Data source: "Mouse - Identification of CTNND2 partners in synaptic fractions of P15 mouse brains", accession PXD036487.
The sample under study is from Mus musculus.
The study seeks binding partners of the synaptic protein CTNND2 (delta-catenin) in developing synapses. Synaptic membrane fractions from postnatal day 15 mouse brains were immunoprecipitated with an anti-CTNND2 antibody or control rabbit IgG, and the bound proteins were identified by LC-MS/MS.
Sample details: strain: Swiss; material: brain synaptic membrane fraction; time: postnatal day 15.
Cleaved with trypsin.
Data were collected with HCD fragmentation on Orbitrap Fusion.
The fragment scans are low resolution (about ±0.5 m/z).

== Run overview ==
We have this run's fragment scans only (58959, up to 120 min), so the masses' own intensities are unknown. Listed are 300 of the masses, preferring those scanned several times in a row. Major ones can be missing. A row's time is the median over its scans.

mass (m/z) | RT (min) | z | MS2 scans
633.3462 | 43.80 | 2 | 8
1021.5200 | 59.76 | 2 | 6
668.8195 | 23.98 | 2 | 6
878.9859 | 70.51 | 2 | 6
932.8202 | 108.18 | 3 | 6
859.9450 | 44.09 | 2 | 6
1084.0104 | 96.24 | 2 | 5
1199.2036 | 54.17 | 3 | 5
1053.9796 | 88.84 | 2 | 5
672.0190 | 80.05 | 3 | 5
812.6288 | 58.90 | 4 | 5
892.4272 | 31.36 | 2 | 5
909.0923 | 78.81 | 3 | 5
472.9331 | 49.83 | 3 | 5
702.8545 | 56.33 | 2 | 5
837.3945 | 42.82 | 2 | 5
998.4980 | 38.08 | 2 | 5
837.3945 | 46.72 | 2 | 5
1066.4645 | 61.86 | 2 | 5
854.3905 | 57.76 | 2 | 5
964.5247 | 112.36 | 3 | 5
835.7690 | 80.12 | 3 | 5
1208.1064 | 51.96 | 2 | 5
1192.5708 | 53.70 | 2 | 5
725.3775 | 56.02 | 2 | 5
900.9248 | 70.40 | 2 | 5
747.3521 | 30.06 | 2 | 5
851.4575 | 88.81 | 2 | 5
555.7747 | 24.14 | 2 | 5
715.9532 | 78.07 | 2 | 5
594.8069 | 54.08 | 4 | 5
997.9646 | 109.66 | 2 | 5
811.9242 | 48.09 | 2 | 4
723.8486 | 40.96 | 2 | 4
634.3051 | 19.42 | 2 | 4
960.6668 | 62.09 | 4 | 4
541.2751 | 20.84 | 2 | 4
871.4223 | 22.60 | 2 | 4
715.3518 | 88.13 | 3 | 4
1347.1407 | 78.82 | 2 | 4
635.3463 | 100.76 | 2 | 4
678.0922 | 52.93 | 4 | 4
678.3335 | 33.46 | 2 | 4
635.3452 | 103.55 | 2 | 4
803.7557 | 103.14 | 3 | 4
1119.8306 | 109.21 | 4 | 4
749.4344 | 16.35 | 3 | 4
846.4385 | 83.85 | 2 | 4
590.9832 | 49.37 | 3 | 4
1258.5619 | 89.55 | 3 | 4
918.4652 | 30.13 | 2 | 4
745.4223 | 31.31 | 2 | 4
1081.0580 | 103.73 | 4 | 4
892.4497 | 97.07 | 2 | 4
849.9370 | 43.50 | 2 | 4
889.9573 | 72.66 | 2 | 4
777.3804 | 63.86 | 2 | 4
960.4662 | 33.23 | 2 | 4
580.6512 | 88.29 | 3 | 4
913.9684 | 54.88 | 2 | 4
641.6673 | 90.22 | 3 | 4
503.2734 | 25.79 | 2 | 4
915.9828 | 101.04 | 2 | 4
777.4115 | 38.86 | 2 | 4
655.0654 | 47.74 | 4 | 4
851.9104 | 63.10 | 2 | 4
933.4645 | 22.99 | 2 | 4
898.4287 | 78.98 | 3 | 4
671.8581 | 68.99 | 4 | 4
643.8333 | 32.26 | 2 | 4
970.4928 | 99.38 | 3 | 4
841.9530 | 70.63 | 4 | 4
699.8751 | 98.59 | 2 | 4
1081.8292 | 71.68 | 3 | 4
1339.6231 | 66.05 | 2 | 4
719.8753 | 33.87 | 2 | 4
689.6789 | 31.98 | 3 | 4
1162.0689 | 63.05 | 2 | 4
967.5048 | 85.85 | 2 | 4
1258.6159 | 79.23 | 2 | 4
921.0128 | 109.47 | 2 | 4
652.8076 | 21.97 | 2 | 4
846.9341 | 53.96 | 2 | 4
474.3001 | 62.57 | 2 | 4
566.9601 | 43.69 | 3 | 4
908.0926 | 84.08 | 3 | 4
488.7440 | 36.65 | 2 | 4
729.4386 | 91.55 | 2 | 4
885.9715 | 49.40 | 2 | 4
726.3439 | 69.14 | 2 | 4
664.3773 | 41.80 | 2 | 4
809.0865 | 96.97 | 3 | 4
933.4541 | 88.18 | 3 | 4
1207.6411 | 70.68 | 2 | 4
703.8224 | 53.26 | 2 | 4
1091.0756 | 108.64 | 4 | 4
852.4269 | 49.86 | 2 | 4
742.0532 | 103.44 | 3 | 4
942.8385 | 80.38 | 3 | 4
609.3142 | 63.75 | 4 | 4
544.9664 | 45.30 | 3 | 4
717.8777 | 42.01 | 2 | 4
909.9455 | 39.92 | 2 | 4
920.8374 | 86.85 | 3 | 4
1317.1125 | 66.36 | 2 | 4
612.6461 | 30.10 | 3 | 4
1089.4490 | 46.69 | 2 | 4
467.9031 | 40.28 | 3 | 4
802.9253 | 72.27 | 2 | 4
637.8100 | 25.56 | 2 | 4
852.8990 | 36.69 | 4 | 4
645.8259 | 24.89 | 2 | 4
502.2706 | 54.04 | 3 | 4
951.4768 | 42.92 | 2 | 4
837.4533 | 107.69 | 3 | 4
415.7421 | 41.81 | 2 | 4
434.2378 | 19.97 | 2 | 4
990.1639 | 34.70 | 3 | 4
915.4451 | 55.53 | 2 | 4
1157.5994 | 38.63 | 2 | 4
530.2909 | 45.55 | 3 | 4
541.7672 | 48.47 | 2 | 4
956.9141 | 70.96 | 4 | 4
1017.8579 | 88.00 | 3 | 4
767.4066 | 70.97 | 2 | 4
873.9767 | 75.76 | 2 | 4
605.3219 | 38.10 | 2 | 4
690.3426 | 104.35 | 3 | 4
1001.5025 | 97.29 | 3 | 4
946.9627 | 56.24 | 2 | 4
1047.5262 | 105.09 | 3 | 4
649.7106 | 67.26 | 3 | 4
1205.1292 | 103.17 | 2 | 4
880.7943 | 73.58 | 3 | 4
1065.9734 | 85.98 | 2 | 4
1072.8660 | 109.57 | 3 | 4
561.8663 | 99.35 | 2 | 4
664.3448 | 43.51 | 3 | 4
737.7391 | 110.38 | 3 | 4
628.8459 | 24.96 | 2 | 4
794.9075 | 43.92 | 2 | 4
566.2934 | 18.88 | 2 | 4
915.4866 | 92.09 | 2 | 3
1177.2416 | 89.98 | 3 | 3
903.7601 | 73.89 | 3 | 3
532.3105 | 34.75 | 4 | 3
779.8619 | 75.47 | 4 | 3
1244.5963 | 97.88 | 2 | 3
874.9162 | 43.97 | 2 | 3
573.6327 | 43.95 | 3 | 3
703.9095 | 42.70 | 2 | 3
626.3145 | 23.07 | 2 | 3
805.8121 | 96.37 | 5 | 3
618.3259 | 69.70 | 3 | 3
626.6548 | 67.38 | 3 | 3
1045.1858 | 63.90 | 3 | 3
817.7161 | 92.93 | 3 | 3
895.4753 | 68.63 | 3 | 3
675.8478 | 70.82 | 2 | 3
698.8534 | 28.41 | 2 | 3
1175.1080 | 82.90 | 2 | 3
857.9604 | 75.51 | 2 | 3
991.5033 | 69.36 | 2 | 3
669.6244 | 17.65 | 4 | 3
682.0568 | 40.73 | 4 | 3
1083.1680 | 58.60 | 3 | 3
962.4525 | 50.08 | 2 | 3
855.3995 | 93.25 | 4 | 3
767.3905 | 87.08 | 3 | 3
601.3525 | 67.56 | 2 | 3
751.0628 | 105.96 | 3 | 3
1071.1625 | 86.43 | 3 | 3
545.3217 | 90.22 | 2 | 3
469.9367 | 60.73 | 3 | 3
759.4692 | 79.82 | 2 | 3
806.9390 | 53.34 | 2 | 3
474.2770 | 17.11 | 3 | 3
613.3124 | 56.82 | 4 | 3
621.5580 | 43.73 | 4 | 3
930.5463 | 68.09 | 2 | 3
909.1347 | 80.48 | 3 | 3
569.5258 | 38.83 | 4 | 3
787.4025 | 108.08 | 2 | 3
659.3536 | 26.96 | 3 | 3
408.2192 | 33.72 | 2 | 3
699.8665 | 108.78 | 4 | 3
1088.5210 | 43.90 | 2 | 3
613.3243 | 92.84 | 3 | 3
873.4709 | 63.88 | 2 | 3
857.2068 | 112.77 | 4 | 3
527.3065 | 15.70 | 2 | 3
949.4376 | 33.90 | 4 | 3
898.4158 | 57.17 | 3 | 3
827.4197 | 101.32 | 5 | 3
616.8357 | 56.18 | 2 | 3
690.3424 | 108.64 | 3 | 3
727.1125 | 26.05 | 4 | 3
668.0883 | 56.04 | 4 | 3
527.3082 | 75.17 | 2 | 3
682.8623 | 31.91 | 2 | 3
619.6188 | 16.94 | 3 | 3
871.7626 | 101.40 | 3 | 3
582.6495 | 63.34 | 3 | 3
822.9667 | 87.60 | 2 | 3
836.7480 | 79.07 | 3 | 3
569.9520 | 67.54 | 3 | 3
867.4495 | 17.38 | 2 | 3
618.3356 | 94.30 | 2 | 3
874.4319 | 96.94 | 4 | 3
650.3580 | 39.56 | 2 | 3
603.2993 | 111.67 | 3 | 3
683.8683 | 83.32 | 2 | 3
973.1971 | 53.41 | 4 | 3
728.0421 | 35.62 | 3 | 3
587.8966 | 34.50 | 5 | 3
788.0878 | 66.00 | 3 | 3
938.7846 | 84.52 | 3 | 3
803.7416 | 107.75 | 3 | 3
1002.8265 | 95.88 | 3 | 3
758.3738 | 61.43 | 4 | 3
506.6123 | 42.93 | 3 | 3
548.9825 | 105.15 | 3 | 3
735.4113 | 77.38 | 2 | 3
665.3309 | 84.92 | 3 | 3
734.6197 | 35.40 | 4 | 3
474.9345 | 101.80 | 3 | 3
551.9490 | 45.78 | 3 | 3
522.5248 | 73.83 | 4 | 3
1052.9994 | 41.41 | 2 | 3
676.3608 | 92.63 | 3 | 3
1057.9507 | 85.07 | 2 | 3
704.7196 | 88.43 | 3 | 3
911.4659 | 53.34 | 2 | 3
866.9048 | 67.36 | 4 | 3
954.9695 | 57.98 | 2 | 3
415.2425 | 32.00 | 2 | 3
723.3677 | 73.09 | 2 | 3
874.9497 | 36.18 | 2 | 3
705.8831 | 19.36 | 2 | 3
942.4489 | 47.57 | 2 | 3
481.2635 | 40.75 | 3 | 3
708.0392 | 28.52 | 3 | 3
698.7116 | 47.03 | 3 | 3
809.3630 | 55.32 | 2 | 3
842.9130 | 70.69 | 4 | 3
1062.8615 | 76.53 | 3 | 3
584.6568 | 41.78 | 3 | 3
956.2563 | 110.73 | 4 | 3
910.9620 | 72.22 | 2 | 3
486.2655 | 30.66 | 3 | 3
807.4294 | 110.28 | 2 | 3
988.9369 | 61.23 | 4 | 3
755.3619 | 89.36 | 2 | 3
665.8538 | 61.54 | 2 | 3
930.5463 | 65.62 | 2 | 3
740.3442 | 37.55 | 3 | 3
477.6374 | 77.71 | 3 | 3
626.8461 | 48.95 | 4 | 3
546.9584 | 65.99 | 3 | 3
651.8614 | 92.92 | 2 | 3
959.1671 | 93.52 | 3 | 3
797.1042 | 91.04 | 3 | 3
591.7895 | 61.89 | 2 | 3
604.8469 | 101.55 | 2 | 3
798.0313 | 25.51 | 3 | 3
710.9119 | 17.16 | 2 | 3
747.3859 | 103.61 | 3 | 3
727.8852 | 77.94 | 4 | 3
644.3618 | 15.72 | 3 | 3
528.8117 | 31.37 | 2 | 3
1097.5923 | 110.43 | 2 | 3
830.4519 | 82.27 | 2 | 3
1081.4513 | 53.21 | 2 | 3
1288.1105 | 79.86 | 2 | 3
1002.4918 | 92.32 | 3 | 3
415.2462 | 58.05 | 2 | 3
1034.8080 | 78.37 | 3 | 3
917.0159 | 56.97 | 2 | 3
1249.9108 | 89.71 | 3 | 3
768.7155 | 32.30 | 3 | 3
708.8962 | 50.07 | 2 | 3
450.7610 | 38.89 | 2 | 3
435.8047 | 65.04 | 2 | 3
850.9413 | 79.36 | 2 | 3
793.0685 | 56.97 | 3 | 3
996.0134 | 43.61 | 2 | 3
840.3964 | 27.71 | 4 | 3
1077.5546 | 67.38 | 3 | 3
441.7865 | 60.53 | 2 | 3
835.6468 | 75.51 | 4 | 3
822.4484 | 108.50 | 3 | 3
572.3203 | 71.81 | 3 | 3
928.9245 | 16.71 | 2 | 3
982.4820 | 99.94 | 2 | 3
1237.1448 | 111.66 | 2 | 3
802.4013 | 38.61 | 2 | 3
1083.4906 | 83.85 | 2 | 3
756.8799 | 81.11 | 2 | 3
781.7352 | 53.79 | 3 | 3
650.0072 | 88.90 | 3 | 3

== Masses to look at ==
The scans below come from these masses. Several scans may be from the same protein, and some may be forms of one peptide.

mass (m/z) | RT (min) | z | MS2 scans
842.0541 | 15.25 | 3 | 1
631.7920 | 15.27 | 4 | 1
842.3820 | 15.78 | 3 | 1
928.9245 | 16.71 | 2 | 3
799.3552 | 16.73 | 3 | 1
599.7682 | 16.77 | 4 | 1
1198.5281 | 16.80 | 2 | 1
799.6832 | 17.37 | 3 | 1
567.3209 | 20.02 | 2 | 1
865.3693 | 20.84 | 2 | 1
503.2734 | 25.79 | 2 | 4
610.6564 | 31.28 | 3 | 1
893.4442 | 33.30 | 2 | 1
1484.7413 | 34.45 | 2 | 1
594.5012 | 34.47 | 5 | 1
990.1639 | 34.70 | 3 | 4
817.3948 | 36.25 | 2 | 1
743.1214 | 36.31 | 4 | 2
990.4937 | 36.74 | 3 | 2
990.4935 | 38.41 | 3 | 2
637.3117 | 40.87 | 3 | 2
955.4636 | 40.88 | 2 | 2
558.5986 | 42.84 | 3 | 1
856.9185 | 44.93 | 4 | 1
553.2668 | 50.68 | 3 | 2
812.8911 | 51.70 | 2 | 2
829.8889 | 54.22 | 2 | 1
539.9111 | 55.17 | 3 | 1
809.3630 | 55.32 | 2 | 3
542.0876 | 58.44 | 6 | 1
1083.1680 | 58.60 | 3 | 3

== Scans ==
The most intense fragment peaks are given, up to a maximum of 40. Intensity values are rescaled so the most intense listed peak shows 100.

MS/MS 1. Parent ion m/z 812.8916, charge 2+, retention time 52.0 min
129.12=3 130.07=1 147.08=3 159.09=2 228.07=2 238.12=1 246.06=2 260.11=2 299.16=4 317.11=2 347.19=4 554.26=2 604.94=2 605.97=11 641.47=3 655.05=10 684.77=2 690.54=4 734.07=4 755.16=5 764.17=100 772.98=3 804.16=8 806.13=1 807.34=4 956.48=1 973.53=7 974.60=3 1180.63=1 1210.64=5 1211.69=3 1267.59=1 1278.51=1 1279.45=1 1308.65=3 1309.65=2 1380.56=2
Proposed sequence: SASAPAS[+79.9663]PREMISLK
How sure: firm
From: Catenin delta-2 (Ctnnd2, O35927)
Fragment assignments: 129.12 y(1)-18, 147.08 y(1), 159.09 b(2), 228.07 b(3)-18, 246.06 b(3), 260.11 y(2), 299.16 b(4)-18, 317.11 b(4), 347.19 y(3), 554.26 b(7)-98, 605.97 y(11)-98^2, 641.47 y(12)-98^2, 655.05 y(11)^2, 684.77 y(13)-98^2, 690.54 y(12)^2, 734.07 y(13)^2, 764.17 prec-98^2, 807.34 b(9)-98, 956.48 y(8)-17, 973.53 y(8), 974.60 y(8) M+1, 1180.63 b(12)-98, 1210.64 y(11)-98, 1267.59 b(13)-98, 1278.51 b(12), 1279.45 b(12) M+1, 1308.65 y(11), 1309.65 y(11) M+1, 1380.56 b(14)-98

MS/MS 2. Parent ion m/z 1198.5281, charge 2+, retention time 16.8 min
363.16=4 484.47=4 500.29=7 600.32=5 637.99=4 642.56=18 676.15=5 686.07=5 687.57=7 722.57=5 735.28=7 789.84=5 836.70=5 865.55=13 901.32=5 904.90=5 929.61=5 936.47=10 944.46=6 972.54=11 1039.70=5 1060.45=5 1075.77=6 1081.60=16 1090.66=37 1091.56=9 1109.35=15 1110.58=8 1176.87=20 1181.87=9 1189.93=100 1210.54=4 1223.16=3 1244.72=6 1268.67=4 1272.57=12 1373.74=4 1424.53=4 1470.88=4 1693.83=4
Proposed sequence: TDYESAGNNATYHGTKGEHTSR
How sure: firm
From: Catenin delta-2 (Ctnnd2, O35927)
Fragment assignments: 363.16 y(3), 500.29 y(4), 686.07 y(6), 687.57 y(12)^2, 865.55 y(16)^2, 944.46 y(18)^2, 972.54 y(9), 1081.60 y(20)-18^2, 1090.66 y(20)^2, 1109.35 y(10), 1189.93 prec-18^2, 1272.57 y(11), 1373.74 y(12), 1424.53 b(13), 1693.83 b(16)-17

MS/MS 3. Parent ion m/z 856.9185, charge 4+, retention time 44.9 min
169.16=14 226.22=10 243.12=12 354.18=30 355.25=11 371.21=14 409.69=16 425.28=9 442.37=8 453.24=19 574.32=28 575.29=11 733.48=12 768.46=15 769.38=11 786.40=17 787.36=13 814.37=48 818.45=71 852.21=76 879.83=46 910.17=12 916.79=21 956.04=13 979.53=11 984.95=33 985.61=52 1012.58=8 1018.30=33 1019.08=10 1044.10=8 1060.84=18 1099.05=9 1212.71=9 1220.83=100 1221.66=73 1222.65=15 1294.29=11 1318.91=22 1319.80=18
Proposed sequence: QNQVSTQPVPQEPSRKDYETYQPFPNSTR via the M+3 peak
How sure: good
From: Catenin delta-2 (Ctnnd2, O35927)
Fragment assignments: 226.22 b(2)-17, 243.12 b(2), 354.18 b(3)-17, 371.21 b(3), 409.69 y(7)^2, 442.37 b(8)^2 or a(4), 453.24 b(4)-17, 574.32 y(5), 575.29 y(5) M+1, 768.46 b(7)-18, 786.40 b(7), 814.37 y(20)^3, 818.45 y(7), 879.83 y(22)^3, 956.04 y(24)^3, 984.95 y(25)^3, 1012.58 y(26)-17^3, 1018.30 y(26)^3, 1060.84 y(27)^3, 1220.83 y(20)^2, 1318.91 y(22)^2

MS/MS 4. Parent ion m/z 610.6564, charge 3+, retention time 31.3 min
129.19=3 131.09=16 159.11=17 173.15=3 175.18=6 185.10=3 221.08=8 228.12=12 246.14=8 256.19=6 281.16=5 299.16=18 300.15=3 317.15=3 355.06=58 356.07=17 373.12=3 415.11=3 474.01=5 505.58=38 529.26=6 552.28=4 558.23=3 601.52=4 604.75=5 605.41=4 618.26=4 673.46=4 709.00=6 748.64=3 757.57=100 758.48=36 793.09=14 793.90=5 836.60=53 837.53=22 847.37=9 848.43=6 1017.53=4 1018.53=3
Against scan 1, this peptide measures about 205.18 Da heavier. Recurring here: that scan's b(2), b(3) and b(4). Moved by the same mass, divided by the ion's charge: that scan's y(11)^2 to 757.57 (y(13)^2 here), y(12)^2 to 793.09 (y(14)^2 here), y(13)^2 to 836.60 (y(15)^2 here).
Proposed sequence: SASAPASPREMISLKER
How sure: good
From: Catenin delta-2 (Ctnnd2, O35927)
Fragment assignments: 131.09 a(2), 159.11 b(2), 175.18 y(1), 228.12 b(3)-18, 246.14 b(3), 299.16 b(4)-18, 317.15 b(4), 505.58 y(13)^3, 558.23 y(15)^3, 604.75 prec-18^3, 673.46 y(11)^2, 709.00 y(12)^2, 757.57 y(13)^2, 793.09 y(14)^2, 836.60 y(15)^2

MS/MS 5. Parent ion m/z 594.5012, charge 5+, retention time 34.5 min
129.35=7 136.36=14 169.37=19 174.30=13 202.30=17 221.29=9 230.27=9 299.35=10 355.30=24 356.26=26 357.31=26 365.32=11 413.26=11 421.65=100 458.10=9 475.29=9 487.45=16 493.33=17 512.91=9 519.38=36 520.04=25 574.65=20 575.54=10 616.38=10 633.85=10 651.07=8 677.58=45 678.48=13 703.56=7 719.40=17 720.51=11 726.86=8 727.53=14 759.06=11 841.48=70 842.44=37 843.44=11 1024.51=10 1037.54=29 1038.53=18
Proposed sequence: NSYGAPAEDIKQNQVSTQPVPQEPSRK
How sure: good
From: Catenin delta-2 (Ctnnd2, O35927)
Fragment assignments: 129.35 y(1)-18, 136.36 immonium Y, 174.30 a(2), 202.30 b(2), 365.32 b(3), 421.65 y(7)^2, 475.29 b(5)-18, 487.45 y(4), 493.33 b(5), 519.38 y(9)^2, 616.38 y(5), 651.07 y(17)^3, 677.58 y(12)^2, 726.86 y(13)^2, 759.06 b(14)^2, 841.48 y(7), 842.44 y(7) M+1, 1037.54 y(9), 1038.53 y(9) M+1

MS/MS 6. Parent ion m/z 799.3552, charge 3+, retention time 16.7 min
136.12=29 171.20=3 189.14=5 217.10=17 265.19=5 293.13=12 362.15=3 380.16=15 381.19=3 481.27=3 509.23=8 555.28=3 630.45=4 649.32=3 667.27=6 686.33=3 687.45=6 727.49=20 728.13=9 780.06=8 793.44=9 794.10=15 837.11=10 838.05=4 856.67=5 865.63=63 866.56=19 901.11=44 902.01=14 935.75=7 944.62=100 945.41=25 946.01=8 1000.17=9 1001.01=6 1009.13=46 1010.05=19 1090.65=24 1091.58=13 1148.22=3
Same neutral mass as scan 2, at another charge and at about the same time. The peaks in common include scan 2's y(6), y(12)^2, y(16)^2, y(18)^2 and y(20)^2.
Proposed sequence: TDYESAGNNATYHGTKGEHTSR
How sure: firm
From: Catenin delta-2 (Ctnnd2, O35927)
Fragment assignments: 136.12 immonium Y, 189.14 a(2), 217.10 b(2), 362.15 b(3)-18, 380.16 b(3), 381.19 b(3) M+1, 481.27 a(4), 509.23 b(4), 555.28 y(10)^2, 649.32 b(6)-18, 667.27 b(6), 686.33 y(6), 687.45 y(12)^2, 727.49 y(20)^3, 780.06 y(14)^2, 793.44 prec-18^3, 837.11 y(15)^2, 865.63 y(16)^2, 901.11 y(17)^2, 944.62 y(18)^2, 1000.17 y(19)-18^2, 1009.13 y(19)^2, 1090.65 y(20)^2, 1148.22 y(21)^2

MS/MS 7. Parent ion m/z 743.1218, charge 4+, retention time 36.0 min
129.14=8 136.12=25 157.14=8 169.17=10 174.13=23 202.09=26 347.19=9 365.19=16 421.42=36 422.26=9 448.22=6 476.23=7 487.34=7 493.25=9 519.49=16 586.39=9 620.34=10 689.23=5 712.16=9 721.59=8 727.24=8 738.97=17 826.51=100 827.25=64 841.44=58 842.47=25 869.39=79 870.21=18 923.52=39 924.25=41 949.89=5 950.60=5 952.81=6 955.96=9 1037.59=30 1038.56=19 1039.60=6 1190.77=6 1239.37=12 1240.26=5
Proposed sequence: NSYGAPAEDIKQN[+0.9840]QVSTQPVPQEPSRK
How sure: speculative
Other contenders: NSYGAPAEDIKQNQVSTQ[+0.9840]PVPQEPSRK - speculative; NSYGAPAEDIKQNQ[+0.9840]VSTQPVPQEPSRK - speculative; NSYGAPAEDIKQ[+0.9840]NQVSTQPVPQEPSRK - speculative
The fragments leave the site open.
From: Catenin delta-2 (Ctnnd2, O35927), if the peptide is right
Fragment assignments for the first candidate: 129.14 y(1)-18, 136.12 immonium Y, 174.13 a(2), 202.09 b(2), 347.19 b(3)-18, 365.19 b(3), 421.42 y(7)^2, 476.23 b(5)-17, 487.34 y(4), 493.25 b(5), 519.49 y(9)^2, 689.23 y(18)^3, 727.24 y(13)^2, 738.97 prec-18^4, 826.51 y(22)^3, 841.44 y(7), 842.47 y(7) M+1, 869.39 y(24)^3, 923.52 y(25)^3 or y(8)-17, 952.81 y(26)^3, 1037.59 y(9), 1038.56 y(9) M+1, 1190.77 y(21)^2, 1239.37 y(22)^2

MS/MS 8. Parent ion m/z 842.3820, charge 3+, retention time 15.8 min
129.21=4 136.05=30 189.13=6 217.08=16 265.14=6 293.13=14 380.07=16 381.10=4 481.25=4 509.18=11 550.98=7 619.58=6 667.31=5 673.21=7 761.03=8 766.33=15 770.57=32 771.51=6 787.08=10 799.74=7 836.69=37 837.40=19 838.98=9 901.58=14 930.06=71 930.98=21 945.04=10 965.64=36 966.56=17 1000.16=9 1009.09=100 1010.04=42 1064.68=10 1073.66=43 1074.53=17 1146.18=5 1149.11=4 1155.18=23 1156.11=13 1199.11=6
Proposed sequence: TDYESAGDNATYHGTKGEHTSRK
How sure: good
From: Catenin delta-2 (Ctnnd2, O35927) (or a close relative)
Fragment assignments: 129.21 y(1)-18, 136.05 immonium Y, 189.13 a(2), 217.08 b(2), 380.07 b(3), 381.10 b(3) M+1, 481.25 a(4), 509.18 b(4), 550.98 y(10)^2, 619.58 y(11)^2, 667.31 b(6), 770.57 y(21)^3, 787.08 y(14)^2, 836.69 prec-18^3, 901.58 y(16)^2, 930.06 y(17)^2, 965.64 y(18)^2, 1000.16 y(19)-18^2, 1009.09 y(19)^2, 1064.68 y(20)-18^2, 1073.66 y(20)^2, 1146.18 y(21)-18^2, 1155.18 y(21)^2

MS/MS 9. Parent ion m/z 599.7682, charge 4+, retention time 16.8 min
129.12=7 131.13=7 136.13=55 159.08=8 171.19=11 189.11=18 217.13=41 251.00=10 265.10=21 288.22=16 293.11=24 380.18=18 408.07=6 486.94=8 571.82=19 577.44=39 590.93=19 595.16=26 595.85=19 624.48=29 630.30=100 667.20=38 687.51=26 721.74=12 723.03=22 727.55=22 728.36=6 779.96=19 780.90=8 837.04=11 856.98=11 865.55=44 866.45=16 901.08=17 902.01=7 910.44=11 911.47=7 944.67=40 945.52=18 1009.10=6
The same neutral mass as scan 6, in a different charge state and at about the same time. The peaks in common include scan 6's b(6), y(12)^2, y(14)^2, y(15)^2, y(16)^2, y(17)^2, y(18)^2 and y(20)^3.
Proposed sequence: TDYESAGNNATYHGTKGEHTSR
How sure: firm
From: Catenin delta-2 (Ctnnd2, O35927)
Fragment assignments: 136.13 immonium Y, 189.11 a(2), 217.13 b(2), 380.18 b(3), 408.07 y(7)^2, 486.94 y(9)^2, 577.44 y(16)^3, 630.30 y(18)^3, 667.20 b(6), 687.51 y(12)^2, 723.03 y(13)^2, 727.55 y(20)^3, 779.96 y(14)^2, 837.04 y(15)^2, 865.55 y(16)^2, 901.08 y(17)^2, 944.67 y(18)^2

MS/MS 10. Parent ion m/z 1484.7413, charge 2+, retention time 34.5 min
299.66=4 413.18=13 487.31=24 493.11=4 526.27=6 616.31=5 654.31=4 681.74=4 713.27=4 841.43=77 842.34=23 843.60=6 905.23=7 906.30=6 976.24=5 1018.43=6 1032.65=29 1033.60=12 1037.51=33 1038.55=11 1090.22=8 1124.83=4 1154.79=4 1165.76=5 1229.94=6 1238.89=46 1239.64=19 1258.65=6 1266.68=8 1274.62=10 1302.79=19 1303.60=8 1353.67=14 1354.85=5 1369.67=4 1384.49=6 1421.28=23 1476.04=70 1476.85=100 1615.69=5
Same neutral mass as scan 5, at another charge and at about the same time. Recurring here: that scan's b(5), y(4), y(5), y(7) and y(9).
Proposed sequence: NSYGAPAEDIKQNQVSTQPVPQEPSRK
How sure: firm
From: Catenin delta-2 (Ctnnd2, O35927)
Fragment assignments: 487.31 y(4), 493.11 b(5), 616.31 y(5), 841.43 y(7), 842.34 y(7) M+1, 905.23 b(9), 976.24 y(17)^2, 1018.43 b(10), 1032.65 y(18)^2, 1037.51 y(9), 1038.55 y(9) M+1, 1090.22 y(19)^2, 1154.79 y(20)^2, 1165.76 y(10), 1238.89 y(22)^2, 1266.68 y(11), 1274.62 b(12), 1302.79 y(24)^2, 1353.67 y(12), 1354.85 y(12) M+1, 1476.04 prec-18^2, 1615.69 b(15)

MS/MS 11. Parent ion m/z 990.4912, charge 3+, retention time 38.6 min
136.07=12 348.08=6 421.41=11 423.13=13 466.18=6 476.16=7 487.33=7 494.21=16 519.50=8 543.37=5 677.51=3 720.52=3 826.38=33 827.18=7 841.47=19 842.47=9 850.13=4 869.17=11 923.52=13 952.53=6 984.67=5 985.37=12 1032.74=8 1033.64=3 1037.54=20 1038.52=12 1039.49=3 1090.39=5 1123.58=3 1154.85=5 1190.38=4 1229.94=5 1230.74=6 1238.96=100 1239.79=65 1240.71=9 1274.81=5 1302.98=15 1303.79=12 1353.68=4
Against scan 5, this peptide measures about 0.98 Da heavier. Recurring here: that scan's y(4), y(7), y(7)^2, y(9), y(9)^2 and y(12)^2.
Proposed sequence: N[+0.9840]SYGAPAEDIKQNQVSTQPVPQEPSRK
How sure: good
From: Catenin delta-2 (Ctnnd2, O35927)
Fragment assignments: 136.07 immonium Y, 348.08 b(3)-18, 421.41 y(7)^2, 423.13 b(4), 466.18 a(5), 476.16 b(5)-18, 487.33 y(4), 494.21 b(5), 519.50 y(9)^2, 677.51 y(12)^2, 826.38 y(22)^3, 841.47 y(7), 842.47 y(7) M+1, 850.13 y(23)^3, 869.17 y(24)^3, 923.52 y(8)-17 or y(25)^3, 984.67 prec-18^3, 1032.74 y(18)^2, 1037.54 y(9), 1038.52 y(9) M+1, 1090.39 y(19)^2, 1154.85 y(20)^2, 1190.38 y(21)^2, 1238.96 y(22)^2, 1302.98 y(24)^2, 1353.68 y(12)

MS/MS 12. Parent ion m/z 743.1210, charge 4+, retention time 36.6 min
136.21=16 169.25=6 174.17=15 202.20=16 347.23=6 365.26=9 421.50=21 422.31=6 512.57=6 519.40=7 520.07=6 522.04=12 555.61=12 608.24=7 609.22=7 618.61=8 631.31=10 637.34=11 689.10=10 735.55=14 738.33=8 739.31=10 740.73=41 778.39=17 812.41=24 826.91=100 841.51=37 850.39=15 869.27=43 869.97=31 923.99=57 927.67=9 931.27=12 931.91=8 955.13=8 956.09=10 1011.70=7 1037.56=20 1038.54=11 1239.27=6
Proposed sequence: NSYGAPAEDIKQN[+0.9840]QVSTQPVPQEPSRK
How sure: speculative
Other contenders: NSYGAPAEDIKQNQ[+0.9840]VSTQPVPQEPSRK - speculative; NSYGAPAEDIKQ[+0.9840]NQVSTQPVPQEPSRK - speculative; NSYGAPAEDIKQNQVSTQ[+0.9840]PVPQEPSRK - speculative
The fragments leave the site open.
From: Catenin delta-2 (Ctnnd2, O35927)
Fragment assignments for the first candidate: 136.21 immonium Y, 174.17 a(2), 202.20 b(2), 347.23 b(3)-18, 365.26 b(3), 421.50 y(7)^2, 519.40 y(9)^2, 689.10 y(18)^3, 826.91 y(22)^3, 841.51 y(7), 850.39 y(23)^3, 869.27 y(24)^3, 1037.56 y(9), 1038.54 y(9) M+1, 1239.27 y(22)^2

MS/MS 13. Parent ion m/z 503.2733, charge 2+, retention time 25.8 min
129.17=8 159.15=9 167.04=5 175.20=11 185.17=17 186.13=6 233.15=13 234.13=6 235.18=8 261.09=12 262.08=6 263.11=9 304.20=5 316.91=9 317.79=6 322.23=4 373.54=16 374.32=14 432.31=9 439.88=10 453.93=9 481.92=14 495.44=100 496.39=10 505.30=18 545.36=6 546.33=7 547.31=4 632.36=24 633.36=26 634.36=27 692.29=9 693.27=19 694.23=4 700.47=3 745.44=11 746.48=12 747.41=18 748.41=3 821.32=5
Proposed sequence: EMISLKER
How sure: firm
From: Catenin delta-2 (Ctnnd2, O35927)
Fragment assignments: 175.20 y(1), 233.15 a(2), 261.09 b(2), 304.20 y(2), 316.91 y(5)^2, 373.54 y(6)^2, 432.31 y(3), 545.36 y(4), 546.33 a(5), 632.36 y(5), 745.44 y(6)

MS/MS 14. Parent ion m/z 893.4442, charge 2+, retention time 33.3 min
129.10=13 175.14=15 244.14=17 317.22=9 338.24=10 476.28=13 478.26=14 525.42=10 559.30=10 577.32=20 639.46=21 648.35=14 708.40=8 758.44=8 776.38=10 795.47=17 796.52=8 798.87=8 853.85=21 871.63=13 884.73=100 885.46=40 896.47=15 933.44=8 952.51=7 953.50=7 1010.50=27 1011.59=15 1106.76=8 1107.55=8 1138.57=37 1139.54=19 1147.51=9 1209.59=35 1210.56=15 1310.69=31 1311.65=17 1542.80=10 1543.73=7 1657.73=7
Proposed sequence: KDTMTAQNTGVSTLYR
How sure: firm
From: Catenin delta-2 (Ctnnd2, O35927)
Fragment assignments: 175.14 y(1), 244.14 b(2), 317.22 a(3), 338.24 y(2), 476.28 b(4), 559.30 b(5)-18, 577.32 b(5), 639.46 y(5), 648.35 b(6), 758.44 b(7)-18, 776.38 b(7), 795.47 y(7), 796.52 y(7) M+1, 884.73 prec-18^2, 896.47 y(8), 1010.50 y(9), 1011.59 y(9) M+1, 1138.57 y(10), 1139.54 y(10) M+1, 1147.51 b(11), 1209.59 y(11), 1210.56 y(11) M+1, 1310.69 y(12), 1311.65 y(12) M+1, 1542.80 y(14), 1543.73 y(14) M+1, 1657.73 y(15)

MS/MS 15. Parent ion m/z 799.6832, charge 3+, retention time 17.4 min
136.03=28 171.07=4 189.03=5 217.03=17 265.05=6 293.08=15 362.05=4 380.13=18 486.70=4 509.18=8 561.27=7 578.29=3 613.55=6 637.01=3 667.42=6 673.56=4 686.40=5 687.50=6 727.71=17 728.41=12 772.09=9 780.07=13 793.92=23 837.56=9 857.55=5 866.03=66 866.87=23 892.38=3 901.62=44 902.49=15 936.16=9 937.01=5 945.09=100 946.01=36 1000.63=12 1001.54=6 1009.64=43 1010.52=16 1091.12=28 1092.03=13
Relative to scan 8, the neutral mass is about 128.10 Da lighter. Shared peaks include that scan's b(2), b(3) and b(4). Moved by the same mass, divided by the ion's charge: that scan's y(10)^2 to 486.70 (y(9)^2 here), y(16)^2 to 837.56 (y(15)^2 here), y(17)^2 to 866.03 (y(16)^2 here), y(18)^2 to 901.62 (y(17)^2 here), y(19)^2 to 945.09 (y(18)^2 here).
Proposed sequence: TDYESAGDNATYHGTKGEHTSR
How sure: firm
From: Catenin delta-2 (Ctnnd2, O35927) (or a close relative)
Fragment assignments: 136.03 immonium Y, 189.03 a(2), 217.03 b(2), 362.05 b(3)-18, 380.13 b(3), 486.70 y(9)^2, 509.18 b(4), 578.29 b(5)-18, 637.01 y(11)^2, 686.40 y(6), 687.50 y(12)^2, 727.71 y(20)^3, 780.07 y(14)^2, 793.92 prec-18^3, 837.56 y(15)^2, 866.03 y(16)^2, 892.38 y(17)-18^2, 901.62 y(17)^2, 936.16 y(18)-18^2 or b(9)-17, 945.09 y(18)^2, 1000.63 y(19)-18^2, 1009.64 y(19)^2, 1091.12 y(20)^2

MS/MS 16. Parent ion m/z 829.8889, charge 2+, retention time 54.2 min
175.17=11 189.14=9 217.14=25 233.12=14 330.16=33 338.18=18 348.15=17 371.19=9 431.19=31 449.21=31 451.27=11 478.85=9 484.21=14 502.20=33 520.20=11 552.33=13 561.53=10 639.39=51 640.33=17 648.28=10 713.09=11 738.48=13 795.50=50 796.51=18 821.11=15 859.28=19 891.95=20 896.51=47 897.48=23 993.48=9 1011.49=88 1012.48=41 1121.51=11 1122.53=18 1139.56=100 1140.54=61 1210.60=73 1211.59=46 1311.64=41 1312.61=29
Relative to scan 14, this peptide measures about 127.11 Da lighter. Shared peaks include scan 14's y(1), y(2), y(5), y(7) and y(8). Shifted by that mass: that scan's y(10) to 1011.49 (y(9) here).
Proposed sequence: DTMTAQN[+0.9840]TGVSTLYR
How sure: firm
From: Catenin delta-2 (Ctnnd2, O35927)
Fragment assignments: 175.17 y(1), 189.14 a(2), 217.14 b(2), 330.16 b(3)-18, 338.18 y(2), 348.15 b(3), 431.19 b(4)-18, 449.21 b(4), 451.27 y(3), 502.20 b(5)-18, 520.20 b(5), 552.33 y(4), 561.53 y(10)-18^2, 639.39 y(5), 640.33 y(5) M+1, 648.28 b(6), 713.09 y(13)-18^2, 738.48 y(6), 795.50 y(7), 796.51 y(7) M+1, 821.11 prec-18^2, 896.51 y(8), 897.48 y(8) M+1, 993.48 y(9)-18, 1011.49 y(9), 1012.48 y(9) M+1, 1121.51 y(10)-18, 1122.53 y(10)-17, 1139.56 y(10), 1140.54 y(10) M+1, 1210.60 y(11), 1211.59 y(11) M+1, 1311.64 y(12), 1312.61 y(12) M+1

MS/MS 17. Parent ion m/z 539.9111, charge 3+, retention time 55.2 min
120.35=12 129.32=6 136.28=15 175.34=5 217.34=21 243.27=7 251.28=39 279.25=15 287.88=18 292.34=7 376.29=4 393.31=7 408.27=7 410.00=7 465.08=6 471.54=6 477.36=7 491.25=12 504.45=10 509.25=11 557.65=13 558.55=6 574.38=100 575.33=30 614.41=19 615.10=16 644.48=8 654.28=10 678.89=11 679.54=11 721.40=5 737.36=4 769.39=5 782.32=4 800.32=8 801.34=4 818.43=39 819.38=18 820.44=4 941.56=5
Proposed sequence: DYETYQPFPNSTR
How sure: firm
From: Catenin delta-2 (Ctnnd2, O35927)
Fragment assignments: 136.28 immonium Y, 251.28 a(2), 279.25 b(2), 287.88 y(5)^2, 408.27 b(3), 410.00 y(7)^2, 477.36 y(4), 491.25 b(4)-18, 509.25 b(4), 574.38 y(5), 575.33 y(5) M+1, 654.28 b(5)-18, 721.40 y(6), 782.32 b(6)-18, 800.32 b(6), 801.34 b(6) M+1, 818.43 y(7), 819.38 y(7) M+1

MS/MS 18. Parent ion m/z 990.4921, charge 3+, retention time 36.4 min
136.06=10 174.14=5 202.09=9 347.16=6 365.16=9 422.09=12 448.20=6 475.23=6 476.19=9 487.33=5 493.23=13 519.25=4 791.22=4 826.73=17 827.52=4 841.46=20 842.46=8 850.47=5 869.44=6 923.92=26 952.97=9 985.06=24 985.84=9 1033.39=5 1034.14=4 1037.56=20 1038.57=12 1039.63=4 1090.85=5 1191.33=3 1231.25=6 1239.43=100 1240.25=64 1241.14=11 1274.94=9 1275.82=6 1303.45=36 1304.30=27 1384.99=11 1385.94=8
Proposed sequence: NSYGAPAEDIKQN[+0.9840]QVSTQPVPQEPSRK
How sure: speculative
Other contenders: NSYGAPAEDIKQ[+0.9840]NQVSTQPVPQEPSRK - speculative; NSYGAPAEDIKQNQ[+0.9840]VSTQPVPQEPSRK - speculative; NSYGAPAEDIKQNQVSTQ[+0.9840]PVPQEPSRK - speculative
The fragments leave the site open.
From: Catenin delta-2 (Ctnnd2, O35927)
Fragment assignments for the first candidate: 136.06 immonium Y, 174.14 a(2), 202.09 b(2), 347.16 b(3)-18, 365.16 b(3), 422.09 b(4), 475.23 b(5)-18, 476.19 b(5)-17, 487.33 y(4), 493.23 b(5), 519.25 y(9)^2, 791.22 y(14)^2, 826.73 y(22)^3, 841.46 y(7), 842.46 y(7) M+1, 869.44 y(24)^3, 923.92 y(25)^3, 1033.39 y(18)^2, 1037.56 y(9), 1038.57 y(9) M+1, 1090.85 y(19)^2, 1239.43 y(22)^2, 1274.94 y(23)^2, 1303.45 y(24)^2, 1384.99 y(25)^2

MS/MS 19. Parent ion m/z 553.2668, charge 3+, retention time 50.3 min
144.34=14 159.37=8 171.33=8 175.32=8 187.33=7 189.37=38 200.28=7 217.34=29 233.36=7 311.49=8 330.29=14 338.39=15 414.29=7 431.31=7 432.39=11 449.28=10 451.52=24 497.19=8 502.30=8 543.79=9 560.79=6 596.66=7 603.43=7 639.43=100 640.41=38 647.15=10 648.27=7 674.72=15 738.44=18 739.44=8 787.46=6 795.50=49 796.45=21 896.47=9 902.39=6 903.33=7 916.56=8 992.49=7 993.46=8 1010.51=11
Relative to scan 16, the neutral mass is about 0.98 Da lighter. Recurring here: scan 16's b(4), y(1), y(2), y(3), y(5), y(6), y(7) and y(8).
Proposed sequence: DTMTAQNTGVSTLYR
How sure: firm
From: Catenin delta-2 (Ctnnd2, O35927)
Fragment assignments: 175.32 y(1), 189.37 a(2), 217.34 b(2), 330.29 b(3)-18, 338.39 y(2), 431.31 b(4)-18, 432.39 b(8)^2, 449.28 b(4), 451.52 y(3), 502.30 b(5)-18, 639.43 y(5), 640.41 y(5) M+1, 647.15 y(12)-18^2, 738.44 y(6), 739.44 y(6) M+1, 795.50 y(7), 796.45 y(7) M+1, 896.47 y(8), 902.39 b(9)-18, 1010.51 y(9)

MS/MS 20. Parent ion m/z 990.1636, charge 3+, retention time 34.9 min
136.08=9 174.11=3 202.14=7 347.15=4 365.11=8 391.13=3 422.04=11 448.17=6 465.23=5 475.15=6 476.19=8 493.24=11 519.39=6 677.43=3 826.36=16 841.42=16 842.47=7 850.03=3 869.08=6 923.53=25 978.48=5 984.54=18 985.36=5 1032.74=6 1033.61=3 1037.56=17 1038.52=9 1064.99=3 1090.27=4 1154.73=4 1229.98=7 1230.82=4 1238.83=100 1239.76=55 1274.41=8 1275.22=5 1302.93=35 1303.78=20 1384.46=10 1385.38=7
The same neutral mass as scan 5, at another charge and at about the same time. Shared peaks include that scan's b(2), b(3), b(5), y(7), y(9), y(9)^2 and y(12)^2.
Proposed sequence: NSYGAPAEDIKQNQVSTQPVPQEPSRK
How sure: good
From: Catenin delta-2 (Ctnnd2, O35927)
Fragment assignments: 136.08 immonium Y, 174.11 a(2), 202.14 b(2), 347.15 b(3)-18, 365.11 b(3), 422.04 b(4), 465.23 a(5), 475.15 b(5)-18, 476.19 b(5)-17, 493.24 b(5), 519.39 y(9)^2, 677.43 y(12)^2, 826.36 y(22)^3, 841.42 y(7), 842.47 y(7) M+1, 850.03 y(23)^3, 869.08 y(24)^3, 923.53 y(8)-17 or y(25)^3, 984.54 prec-18^3, 1032.74 y(18)^2, 1037.56 y(9), 1038.52 y(9) M+1, 1064.99 b(20)^2, 1090.27 y(19)^2, 1154.73 y(20)^2, 1238.83 y(22)^2, 1274.41 y(23)^2 or b(12), 1302.93 y(24)^2, 1384.46 y(25)^2

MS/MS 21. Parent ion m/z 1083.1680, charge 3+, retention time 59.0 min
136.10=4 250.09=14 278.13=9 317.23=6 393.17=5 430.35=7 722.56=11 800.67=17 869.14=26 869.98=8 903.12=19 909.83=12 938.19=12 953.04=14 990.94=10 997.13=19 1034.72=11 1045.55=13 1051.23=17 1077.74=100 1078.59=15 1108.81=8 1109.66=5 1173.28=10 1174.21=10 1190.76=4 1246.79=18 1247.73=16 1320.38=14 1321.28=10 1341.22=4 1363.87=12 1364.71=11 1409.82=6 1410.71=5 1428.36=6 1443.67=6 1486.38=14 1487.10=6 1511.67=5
Proposed sequence: NYDESFFEDQVHHRPPASEYTMHLGLK
How sure: firm
From: Catenin delta-2 (Ctnnd2, O35927)
Fragment assignments: 136.10 immonium Y, 250.09 a(2), 278.13 b(2), 317.23 y(3), 393.17 b(3), 430.35 y(4), 722.56 y(13)^2, 800.67 y(14)^2, 869.14 y(15)^2, 903.12 b(14)^2, 909.83 y(23)^3, 997.13 b(25)^3, 1034.72 b(26)^3, 1045.55 y(26)^3, 1051.23 y(18)^2, 1108.81 y(19)^2, 1173.28 y(20)^2, 1246.79 y(21)^2, 1320.38 y(22)^2, 1341.22 b(22)^2, 1363.87 y(23)^2, 1409.82 b(23)^2, 1428.36 y(24)^2, 1443.67 y(13), 1511.67 b(12)

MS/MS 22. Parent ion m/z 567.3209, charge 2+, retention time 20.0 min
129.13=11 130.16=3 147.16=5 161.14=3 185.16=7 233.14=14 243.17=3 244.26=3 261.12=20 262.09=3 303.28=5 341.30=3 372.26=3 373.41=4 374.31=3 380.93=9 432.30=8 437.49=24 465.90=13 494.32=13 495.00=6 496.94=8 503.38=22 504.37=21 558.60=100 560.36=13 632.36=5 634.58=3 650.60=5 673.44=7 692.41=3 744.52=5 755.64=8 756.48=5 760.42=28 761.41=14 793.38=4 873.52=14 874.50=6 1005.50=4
Relative to scan 13, the neutral mass is about 128.10 Da heavier. The peaks in common include that scan's b(2). Shifted by that mass: scan 13's y(1) to 303.28 (y(2) here), y(2) to 432.30 (y(3) here), y(3) to 560.36 (y(4) here), y(4) to 673.44 (y(5) here), y(5) to 760.42 (y(6) here).
Proposed sequence: EMISLKERK
How sure: firm
From: Catenin delta-2 (Ctnnd2, O35927)
Fragment assignments: 129.13 y(1)-18, 147.16 y(1), 233.14 a(2), 243.17 b(2)-18, 261.12 b(2), 303.28 y(2), 380.93 y(6)^2, 432.30 y(3), 437.49 y(7)^2, 558.60 prec-18^2, 560.36 y(4), 673.44 y(5), 760.42 y(6), 761.41 y(6) M+1, 873.52 y(7), 874.50 y(7) M+1

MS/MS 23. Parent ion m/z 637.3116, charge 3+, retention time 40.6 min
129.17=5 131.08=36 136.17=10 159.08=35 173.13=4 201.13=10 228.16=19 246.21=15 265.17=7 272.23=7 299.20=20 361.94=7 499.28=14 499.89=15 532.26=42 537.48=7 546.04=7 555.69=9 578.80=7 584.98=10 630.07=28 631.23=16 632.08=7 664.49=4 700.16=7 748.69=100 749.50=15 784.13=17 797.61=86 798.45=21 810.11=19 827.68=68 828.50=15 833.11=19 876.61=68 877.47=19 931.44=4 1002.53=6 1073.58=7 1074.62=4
Compared with scan 4, this peptide measures about 79.97 Da heavier. Shared peaks include that scan's b(2) and b(3). Shifted by that mass, divided by the ion's charge: scan 4's y(13)^2 to 797.61, y(13)^3 to 532.26, y(14)^2 to 833.11, y(15)^3 to 584.98.
Proposed sequence: SASAPAS[+79.9663]PREMISLKER
How sure: tentative
Other contenders: SASAPASPREMIS[+79.9663]LKER - speculative
The fragments leave the site open.
From: Catenin delta-2 (Ctnnd2, O35927)
Fragment assignments for the first candidate: 131.08 a(2), 159.08 b(2), 228.16 b(3)-18, 246.21 b(3), 299.20 b(4)-18, 499.89 y(12)^3, 532.26 y(13)^3, 555.69 y(14)^3, 584.98 y(15)^3, 630.07 y(10)^2, 664.49 y(11)-98^2, 700.16 y(12)-98^2, 748.69 y(13)-98^2 or y(12)^2, 784.13 y(14)-98^2, 797.61 y(13)^2, 827.68 y(15)-98^2, 833.11 y(14)^2, 876.61 y(7), 877.47 y(7) M+1

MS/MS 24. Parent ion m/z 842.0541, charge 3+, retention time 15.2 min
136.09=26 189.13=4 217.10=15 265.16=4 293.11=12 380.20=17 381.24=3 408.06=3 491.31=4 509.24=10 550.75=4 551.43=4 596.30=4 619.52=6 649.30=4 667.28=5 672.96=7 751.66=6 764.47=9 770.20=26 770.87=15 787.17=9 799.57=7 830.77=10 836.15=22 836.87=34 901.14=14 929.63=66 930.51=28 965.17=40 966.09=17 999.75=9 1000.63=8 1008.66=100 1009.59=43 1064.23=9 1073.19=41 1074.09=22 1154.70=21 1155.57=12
Relative to scan 6, the neutral mass is about 128.10 Da heavier. The peaks in common include scan 6's b(2), b(3), b(4) and b(6). Shifted by that mass, divided by the ion's charge: scan 6's y(10)^2 to 619.52 (y(11)^2 here), y(12)^2 to 751.66 (y(13)^2 here), y(15)^2 to 901.14 (y(16)^2 here), y(16)^2 to 929.63 (y(17)^2 here), y(17)^2 to 965.17 (y(18)^2 here).
Proposed sequence: TDYESAGNNATYHGTKGEHTSRK
How sure: firm
From: Catenin delta-2 (Ctnnd2, O35927)
Fragment assignments: 136.09 immonium Y, 189.13 a(2), 217.10 b(2), 380.20 b(3), 381.24 b(3) M+1, 408.06 y(7)^2, 509.24 b(4), 550.75 y(10)^2, 596.30 b(5), 619.52 y(11)^2, 649.30 b(6)-18, 667.28 b(6), 751.66 y(13)^2, 770.20 y(21)^3, 787.17 y(14)^2, 836.15 prec-18^3, 901.14 y(16)^2, 929.63 y(17)^2, 965.17 y(18)^2, 999.75 y(19)-18^2, 1008.66 y(19)^2, 1064.23 y(20)-18^2, 1073.19 y(20)^2, 1154.70 y(21)^2

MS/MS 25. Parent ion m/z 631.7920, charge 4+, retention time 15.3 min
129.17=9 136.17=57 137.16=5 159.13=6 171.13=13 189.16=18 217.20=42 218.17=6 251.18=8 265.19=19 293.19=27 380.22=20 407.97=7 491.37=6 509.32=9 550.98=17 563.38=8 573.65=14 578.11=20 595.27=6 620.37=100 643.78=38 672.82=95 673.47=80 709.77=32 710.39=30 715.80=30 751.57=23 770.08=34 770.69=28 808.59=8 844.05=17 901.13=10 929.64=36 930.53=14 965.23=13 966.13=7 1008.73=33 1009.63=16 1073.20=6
Same neutral mass as scan 24, in a different charge state and at about the same time. Shared peaks include that scan's y(10)^2, y(13)^2, y(16)^2, y(17)^2, y(18)^2, y(19)^2, y(20)^2 and y(21)^3.
Proposed sequence: TDYESAGNNATYHGTKGEHTSRK
How sure: firm
From: Catenin delta-2 (Ctnnd2, O35927)
Fragment assignments: 129.17 y(1)-18, 136.17 immonium Y, 189.16 a(2), 217.20 b(2), 380.22 b(3), 407.97 y(7)^2, 491.37 y(4), 509.32 b(4), 550.98 y(10)^2, 578.11 b(5)-18, 620.37 y(17)^3, 643.78 y(18)^3, 672.82 y(19)^3, 715.80 y(20)^3, 751.57 y(13)^2, 770.08 y(21)^3, 808.59 y(22)^3, 844.05 y(15)^2, 901.13 y(16)^2, 929.64 y(17)^2, 965.23 y(18)^2, 1008.73 y(19)^2, 1073.20 y(20)^2

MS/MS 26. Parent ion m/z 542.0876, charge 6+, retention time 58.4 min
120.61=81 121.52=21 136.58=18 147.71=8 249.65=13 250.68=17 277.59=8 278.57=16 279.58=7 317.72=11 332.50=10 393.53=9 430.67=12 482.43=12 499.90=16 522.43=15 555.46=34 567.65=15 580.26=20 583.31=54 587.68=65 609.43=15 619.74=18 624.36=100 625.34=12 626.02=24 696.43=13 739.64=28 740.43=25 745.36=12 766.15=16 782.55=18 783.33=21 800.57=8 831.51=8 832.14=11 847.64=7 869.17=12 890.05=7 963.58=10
The same neutral mass as scan 21, in a different charge state. The peaks in common include that scan's b(3), y(4), y(14)^2 and y(15)^2.
Proposed sequence: NYDESFFEDQVHHRPPASEYTMHLGLK
How sure: good
From: Catenin delta-2 (Ctnnd2, O35927)
Fragment assignments: 393.53 b(3), 430.67 y(4), 522.43 b(4), 567.65 y(5), 609.43 b(5), 739.64 y(19)^3 or b(6)-17, 782.55 y(7)-17 or y(20)^3, 800.57 y(14)^2, 869.17 y(15)^2

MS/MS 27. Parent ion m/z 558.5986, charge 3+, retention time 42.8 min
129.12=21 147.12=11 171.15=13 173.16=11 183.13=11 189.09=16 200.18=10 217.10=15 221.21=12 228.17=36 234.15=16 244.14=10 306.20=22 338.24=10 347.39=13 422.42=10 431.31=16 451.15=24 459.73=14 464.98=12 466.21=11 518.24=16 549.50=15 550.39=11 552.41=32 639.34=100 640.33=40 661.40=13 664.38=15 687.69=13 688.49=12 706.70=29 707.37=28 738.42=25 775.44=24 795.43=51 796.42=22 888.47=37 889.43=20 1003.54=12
Compared with scan 19, the neutral mass is about 16.00 Da heavier. Shared peaks include that scan's b(2), y(2), y(3), y(5), y(6) and y(7).
Proposed sequence: DTM[+15.9949]TAQNTGVSTLYR
How sure: firm
From: Catenin delta-2 (Ctnnd2, O35927)
Fragment assignments: 189.09 a(2), 217.10 b(2), 338.24 y(2), 431.31 b(8)-18^2, 451.15 y(3), 459.73 b(9)-18^2, 518.24 b(5)-18 or b(10)^2, 552.41 y(4), 639.34 y(5), 640.33 y(5) M+1, 664.38 b(6), 738.42 y(6), 795.43 y(7), 796.42 y(7) M+1

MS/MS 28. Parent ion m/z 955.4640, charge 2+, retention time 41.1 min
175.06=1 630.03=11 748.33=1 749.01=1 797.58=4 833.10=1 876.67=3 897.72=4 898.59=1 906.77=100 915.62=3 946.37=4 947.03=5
Proposed sequence: SASAPAS[+79.9663]PREMISLKER
How sure: fair
Other contenders: SASAPASPREMIS[+79.9663]LKER - speculative
The fragments leave the site open.
From: Catenin delta-2 (Ctnnd2, O35927), if the peptide is right
Fragment assignments for the first candidate: 175.06 y(1), 630.03 y(10)^2, 797.58 y(13)^2, 906.77 prec-98^2, 946.37 prec-18^2

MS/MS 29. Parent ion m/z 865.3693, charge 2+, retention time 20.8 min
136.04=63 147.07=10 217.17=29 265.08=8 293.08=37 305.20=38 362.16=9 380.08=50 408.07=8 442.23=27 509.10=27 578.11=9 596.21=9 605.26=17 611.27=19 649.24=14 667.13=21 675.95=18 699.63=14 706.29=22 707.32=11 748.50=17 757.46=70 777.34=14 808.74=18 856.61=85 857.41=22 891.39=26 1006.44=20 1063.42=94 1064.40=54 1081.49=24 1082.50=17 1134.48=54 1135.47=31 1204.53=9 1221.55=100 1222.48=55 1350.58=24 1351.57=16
Against scan 15, this peptide measures about 667.30 Da lighter. Shared peaks include scan 15's b(2), b(3) and b(4). Moved by the same mass, divided by the ion's charge: that scan's y(18)^2 to 611.27 (y(12)^2 here), y(19)^2 to 675.95 (y(13)^2 here), y(20)^2 to 757.46 (y(14)^2 here).
Proposed sequence: TDYESAGDNATYHGTK
How sure: firm
From: Catenin delta-2 (Ctnnd2, O35927) (or a close relative)
Fragment assignments: 136.04 immonium Y, 147.07 y(1), 217.17 b(2), 305.20 y(3), 362.16 b(3)-18, 380.08 b(3), 442.23 y(4), 509.10 b(4), 578.11 b(5)-18, 596.21 b(5), 605.26 y(5), 611.27 y(12)^2, 649.24 b(6)-18, 667.13 b(6), 675.95 y(13)^2, 706.29 y(6), 707.32 y(6) M+1, 748.50 y(14)-18^2, 757.46 y(14)^2, 777.34 y(7), 856.61 prec-18^2, 891.39 y(8), 1006.44 y(9), 1063.42 y(10), 1064.40 y(10) M+1, 1134.48 y(11), 1135.47 y(11) M+1, 1204.53 y(12)-17, 1221.55 y(12), 1222.48 y(12) M+1, 1350.58 y(13), 1351.57 y(13) M+1

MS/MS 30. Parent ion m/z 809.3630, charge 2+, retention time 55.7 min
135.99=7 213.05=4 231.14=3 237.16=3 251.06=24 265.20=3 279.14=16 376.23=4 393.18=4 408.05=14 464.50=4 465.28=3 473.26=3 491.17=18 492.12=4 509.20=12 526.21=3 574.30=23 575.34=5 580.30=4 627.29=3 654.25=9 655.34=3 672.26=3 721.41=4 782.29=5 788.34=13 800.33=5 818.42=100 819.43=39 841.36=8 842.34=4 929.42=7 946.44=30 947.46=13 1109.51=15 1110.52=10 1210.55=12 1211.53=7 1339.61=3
Same neutral mass as scan 17, at another charge. The peaks in common include that scan's b(2), b(3), b(4), y(5), y(6) and y(7).
Proposed sequence: DYETYQPFPNSTR
How sure: firm
From: Catenin delta-2 (Ctnnd2, O35927)
Fragment assignments: 135.99 immonium Y, 251.06 a(2), 279.14 b(2), 408.05 b(3), 491.17 b(4)-18, 509.20 b(4), 574.30 y(5), 575.34 y(5) M+1, 654.25 b(5)-18, 655.34 b(5)-18 M+1, 672.26 b(5), 721.41 y(6), 782.29 b(6)-18, 818.42 y(7), 819.43 y(7) M+1, 929.42 y(8)-17, 946.44 y(8), 947.46 y(8) M+1, 1109.51 y(9), 1110.52 y(9) M+1, 1210.55 y(10), 1211.53 y(10) M+1, 1339.61 y(11)

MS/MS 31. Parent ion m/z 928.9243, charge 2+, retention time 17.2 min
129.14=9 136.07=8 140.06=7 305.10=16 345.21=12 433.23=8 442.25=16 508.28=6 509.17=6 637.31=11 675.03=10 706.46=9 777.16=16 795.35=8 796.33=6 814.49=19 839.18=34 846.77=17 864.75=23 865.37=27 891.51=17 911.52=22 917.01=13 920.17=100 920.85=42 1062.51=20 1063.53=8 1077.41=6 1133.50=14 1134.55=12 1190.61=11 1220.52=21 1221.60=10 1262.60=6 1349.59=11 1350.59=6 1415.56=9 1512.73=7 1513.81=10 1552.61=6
Proposed sequence: KTDYESAGNNATYHGTK
How sure: firm
From: Catenin delta-2 (Ctnnd2, O35927)
Fragment assignments: 129.14 y(1)-18, 136.07 immonium Y, 305.10 y(3), 345.21 b(3), 442.25 y(4), 508.28 b(4), 637.31 b(5), 706.46 y(6), 795.35 b(7), 814.49 y(15)^2, 865.37 y(16)^2, 891.51 y(8), 920.17 prec-18^2, 920.85 prec-17^2, 1062.51 y(10), 1133.50 y(11), 1134.55 y(11) M+1, 1220.52 y(12), 1221.60 y(12) M+1, 1349.59 y(13), 1350.59 y(13) M+1, 1415.56 b(13), 1512.73 y(14), 1552.61 b(14)

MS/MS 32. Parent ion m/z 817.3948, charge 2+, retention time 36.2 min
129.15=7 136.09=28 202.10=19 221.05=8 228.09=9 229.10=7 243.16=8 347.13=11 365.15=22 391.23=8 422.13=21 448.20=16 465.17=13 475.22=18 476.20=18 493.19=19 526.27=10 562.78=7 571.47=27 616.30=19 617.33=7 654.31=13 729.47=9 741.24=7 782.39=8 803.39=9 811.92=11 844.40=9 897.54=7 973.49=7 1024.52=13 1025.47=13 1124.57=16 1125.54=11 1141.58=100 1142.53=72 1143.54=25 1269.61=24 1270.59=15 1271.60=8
Against scan 20, this peptide measures about 1334.69 Da lighter. Recurring here: scan 20's b(2), b(3), b(4) and b(5). Moved by the same mass, divided by the ion's charge: that scan's y(22)^2 to 571.47 (y(10)^2 here).
Proposed sequence: NSYGAPAEDIKQNQV
How sure: firm
From: Catenin delta-2 (Ctnnd2, O35927)
Fragment assignments: 136.09 immonium Y, 202.10 b(2), 228.09 y(2)-18, 347.13 b(3)-18, 365.15 b(3), 422.13 b(4), 465.17 a(5), 475.22 b(5)-18, 476.20 b(5)-17, 493.19 b(5), 571.47 y(10)^2, 616.30 y(5), 617.33 y(5) M+1, 729.47 y(6), 844.40 y(7), 973.49 y(8), 1124.57 y(10)-17, 1125.54 y(10)-17 M+1, 1141.58 y(10), 1142.53 y(10) M+1, 1269.61 y(12), 1270.59 y(12) M+1

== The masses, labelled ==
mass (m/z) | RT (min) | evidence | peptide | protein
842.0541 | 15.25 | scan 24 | TDYESAGNNATYHGTKGEHTSRK | Ctnnd2
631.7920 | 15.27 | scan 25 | TDYESAGNNATYHGTKGEHTSRK | Ctnnd2
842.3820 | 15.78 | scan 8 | TDYESAGDNATYHGTKGEHTSRK | Ctnnd2 (or a close relative)
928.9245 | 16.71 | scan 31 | KTDYESAGNNATYHGTK | Ctnnd2
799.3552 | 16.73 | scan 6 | TDYESAGNNATYHGTKGEHTSR | Ctnnd2
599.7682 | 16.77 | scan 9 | TDYESAGNNATYHGTKGEHTSR | Ctnnd2
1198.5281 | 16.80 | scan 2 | TDYESAGNNATYHGTKGEHTSR | Ctnnd2
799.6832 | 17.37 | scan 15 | TDYESAGDNATYHGTKGEHTSR | Ctnnd2 (or a close relative)
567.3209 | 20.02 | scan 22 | EMISLKERK | Ctnnd2
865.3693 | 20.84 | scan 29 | TDYESAGDNATYHGTK | Ctnnd2 (or a close relative)
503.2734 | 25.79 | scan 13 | EMISLKER | Ctnnd2
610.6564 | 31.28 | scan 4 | SASAPASPREMISLKER | Ctnnd2
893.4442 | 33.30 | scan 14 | KDTMTAQNTGVSTLYR | Ctnnd2
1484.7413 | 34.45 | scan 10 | NSYGAPAEDIKQNQVSTQPVPQEPSRK | Ctnnd2
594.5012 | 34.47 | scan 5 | NSYGAPAEDIKQNQVSTQPVPQEPSRK | Ctnnd2
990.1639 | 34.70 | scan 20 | NSYGAPAEDIKQNQVSTQPVPQEPSRK | Ctnnd2
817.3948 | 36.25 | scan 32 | NSYGAPAEDIKQNQV | Ctnnd2
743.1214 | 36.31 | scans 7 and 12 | NSYGAPAEDIKQN[+0.9840]QVSTQPVPQEPSRK (site uncertain) | Ctnnd2
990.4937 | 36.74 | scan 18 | NSYGAPAEDIKQN[+0.9840]QVSTQPVPQEPSRK (site uncertain) | Ctnnd2
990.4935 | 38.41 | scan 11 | N[+0.9840]SYGAPAEDIKQNQVSTQPVPQEPSRK | Ctnnd2
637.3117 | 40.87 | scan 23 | SASAPAS[+79.9663]PREMISLKER (site uncertain) | Ctnnd2
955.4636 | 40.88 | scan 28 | SASAPAS[+79.9663]PREMISLKER (uncertain) | Ctnnd2, if the peptide is right
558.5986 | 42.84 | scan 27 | DTM[+15.9949]TAQNTGVSTLYR | Ctnnd2
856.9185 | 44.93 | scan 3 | QNQVSTQPVPQEPSRKDYETYQPFPNSTR via the M+3 peak | Ctnnd2
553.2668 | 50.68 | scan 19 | DTMTAQNTGVSTLYR | Ctnnd2
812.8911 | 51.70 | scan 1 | SASAPAS[+79.9663]PREMISLK | Ctnnd2
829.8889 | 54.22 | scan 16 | DTMTAQN[+0.9840]TGVSTLYR | Ctnnd2
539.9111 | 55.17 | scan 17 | DYETYQPFPNSTR | Ctnnd2
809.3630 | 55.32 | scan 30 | DYETYQPFPNSTR | Ctnnd2
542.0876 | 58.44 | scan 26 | NYDESFFEDQVHHRPPASEYTMHLGLK | Ctnnd2
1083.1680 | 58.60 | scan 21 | NYDESFFEDQVHHRPPASEYTMHLGLK | Ctnnd2

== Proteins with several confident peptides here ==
- Scans 1, 2, 3, 4, 5, 6, 8, 9, 10, 11, 12, 13, 14, 15, 16, 17, 18, 19, 20, 21, 22, 23, 24, 25, 26, 27, 29, 30, 31 and 32: 17 peptides of Catenin delta-2 (Ctnnd2, O35927). These scans cover residues 1092-1214 of its 1247 residues. 3 of the peptides could also come from a close relative. Scans 7 and 28 may belong here too.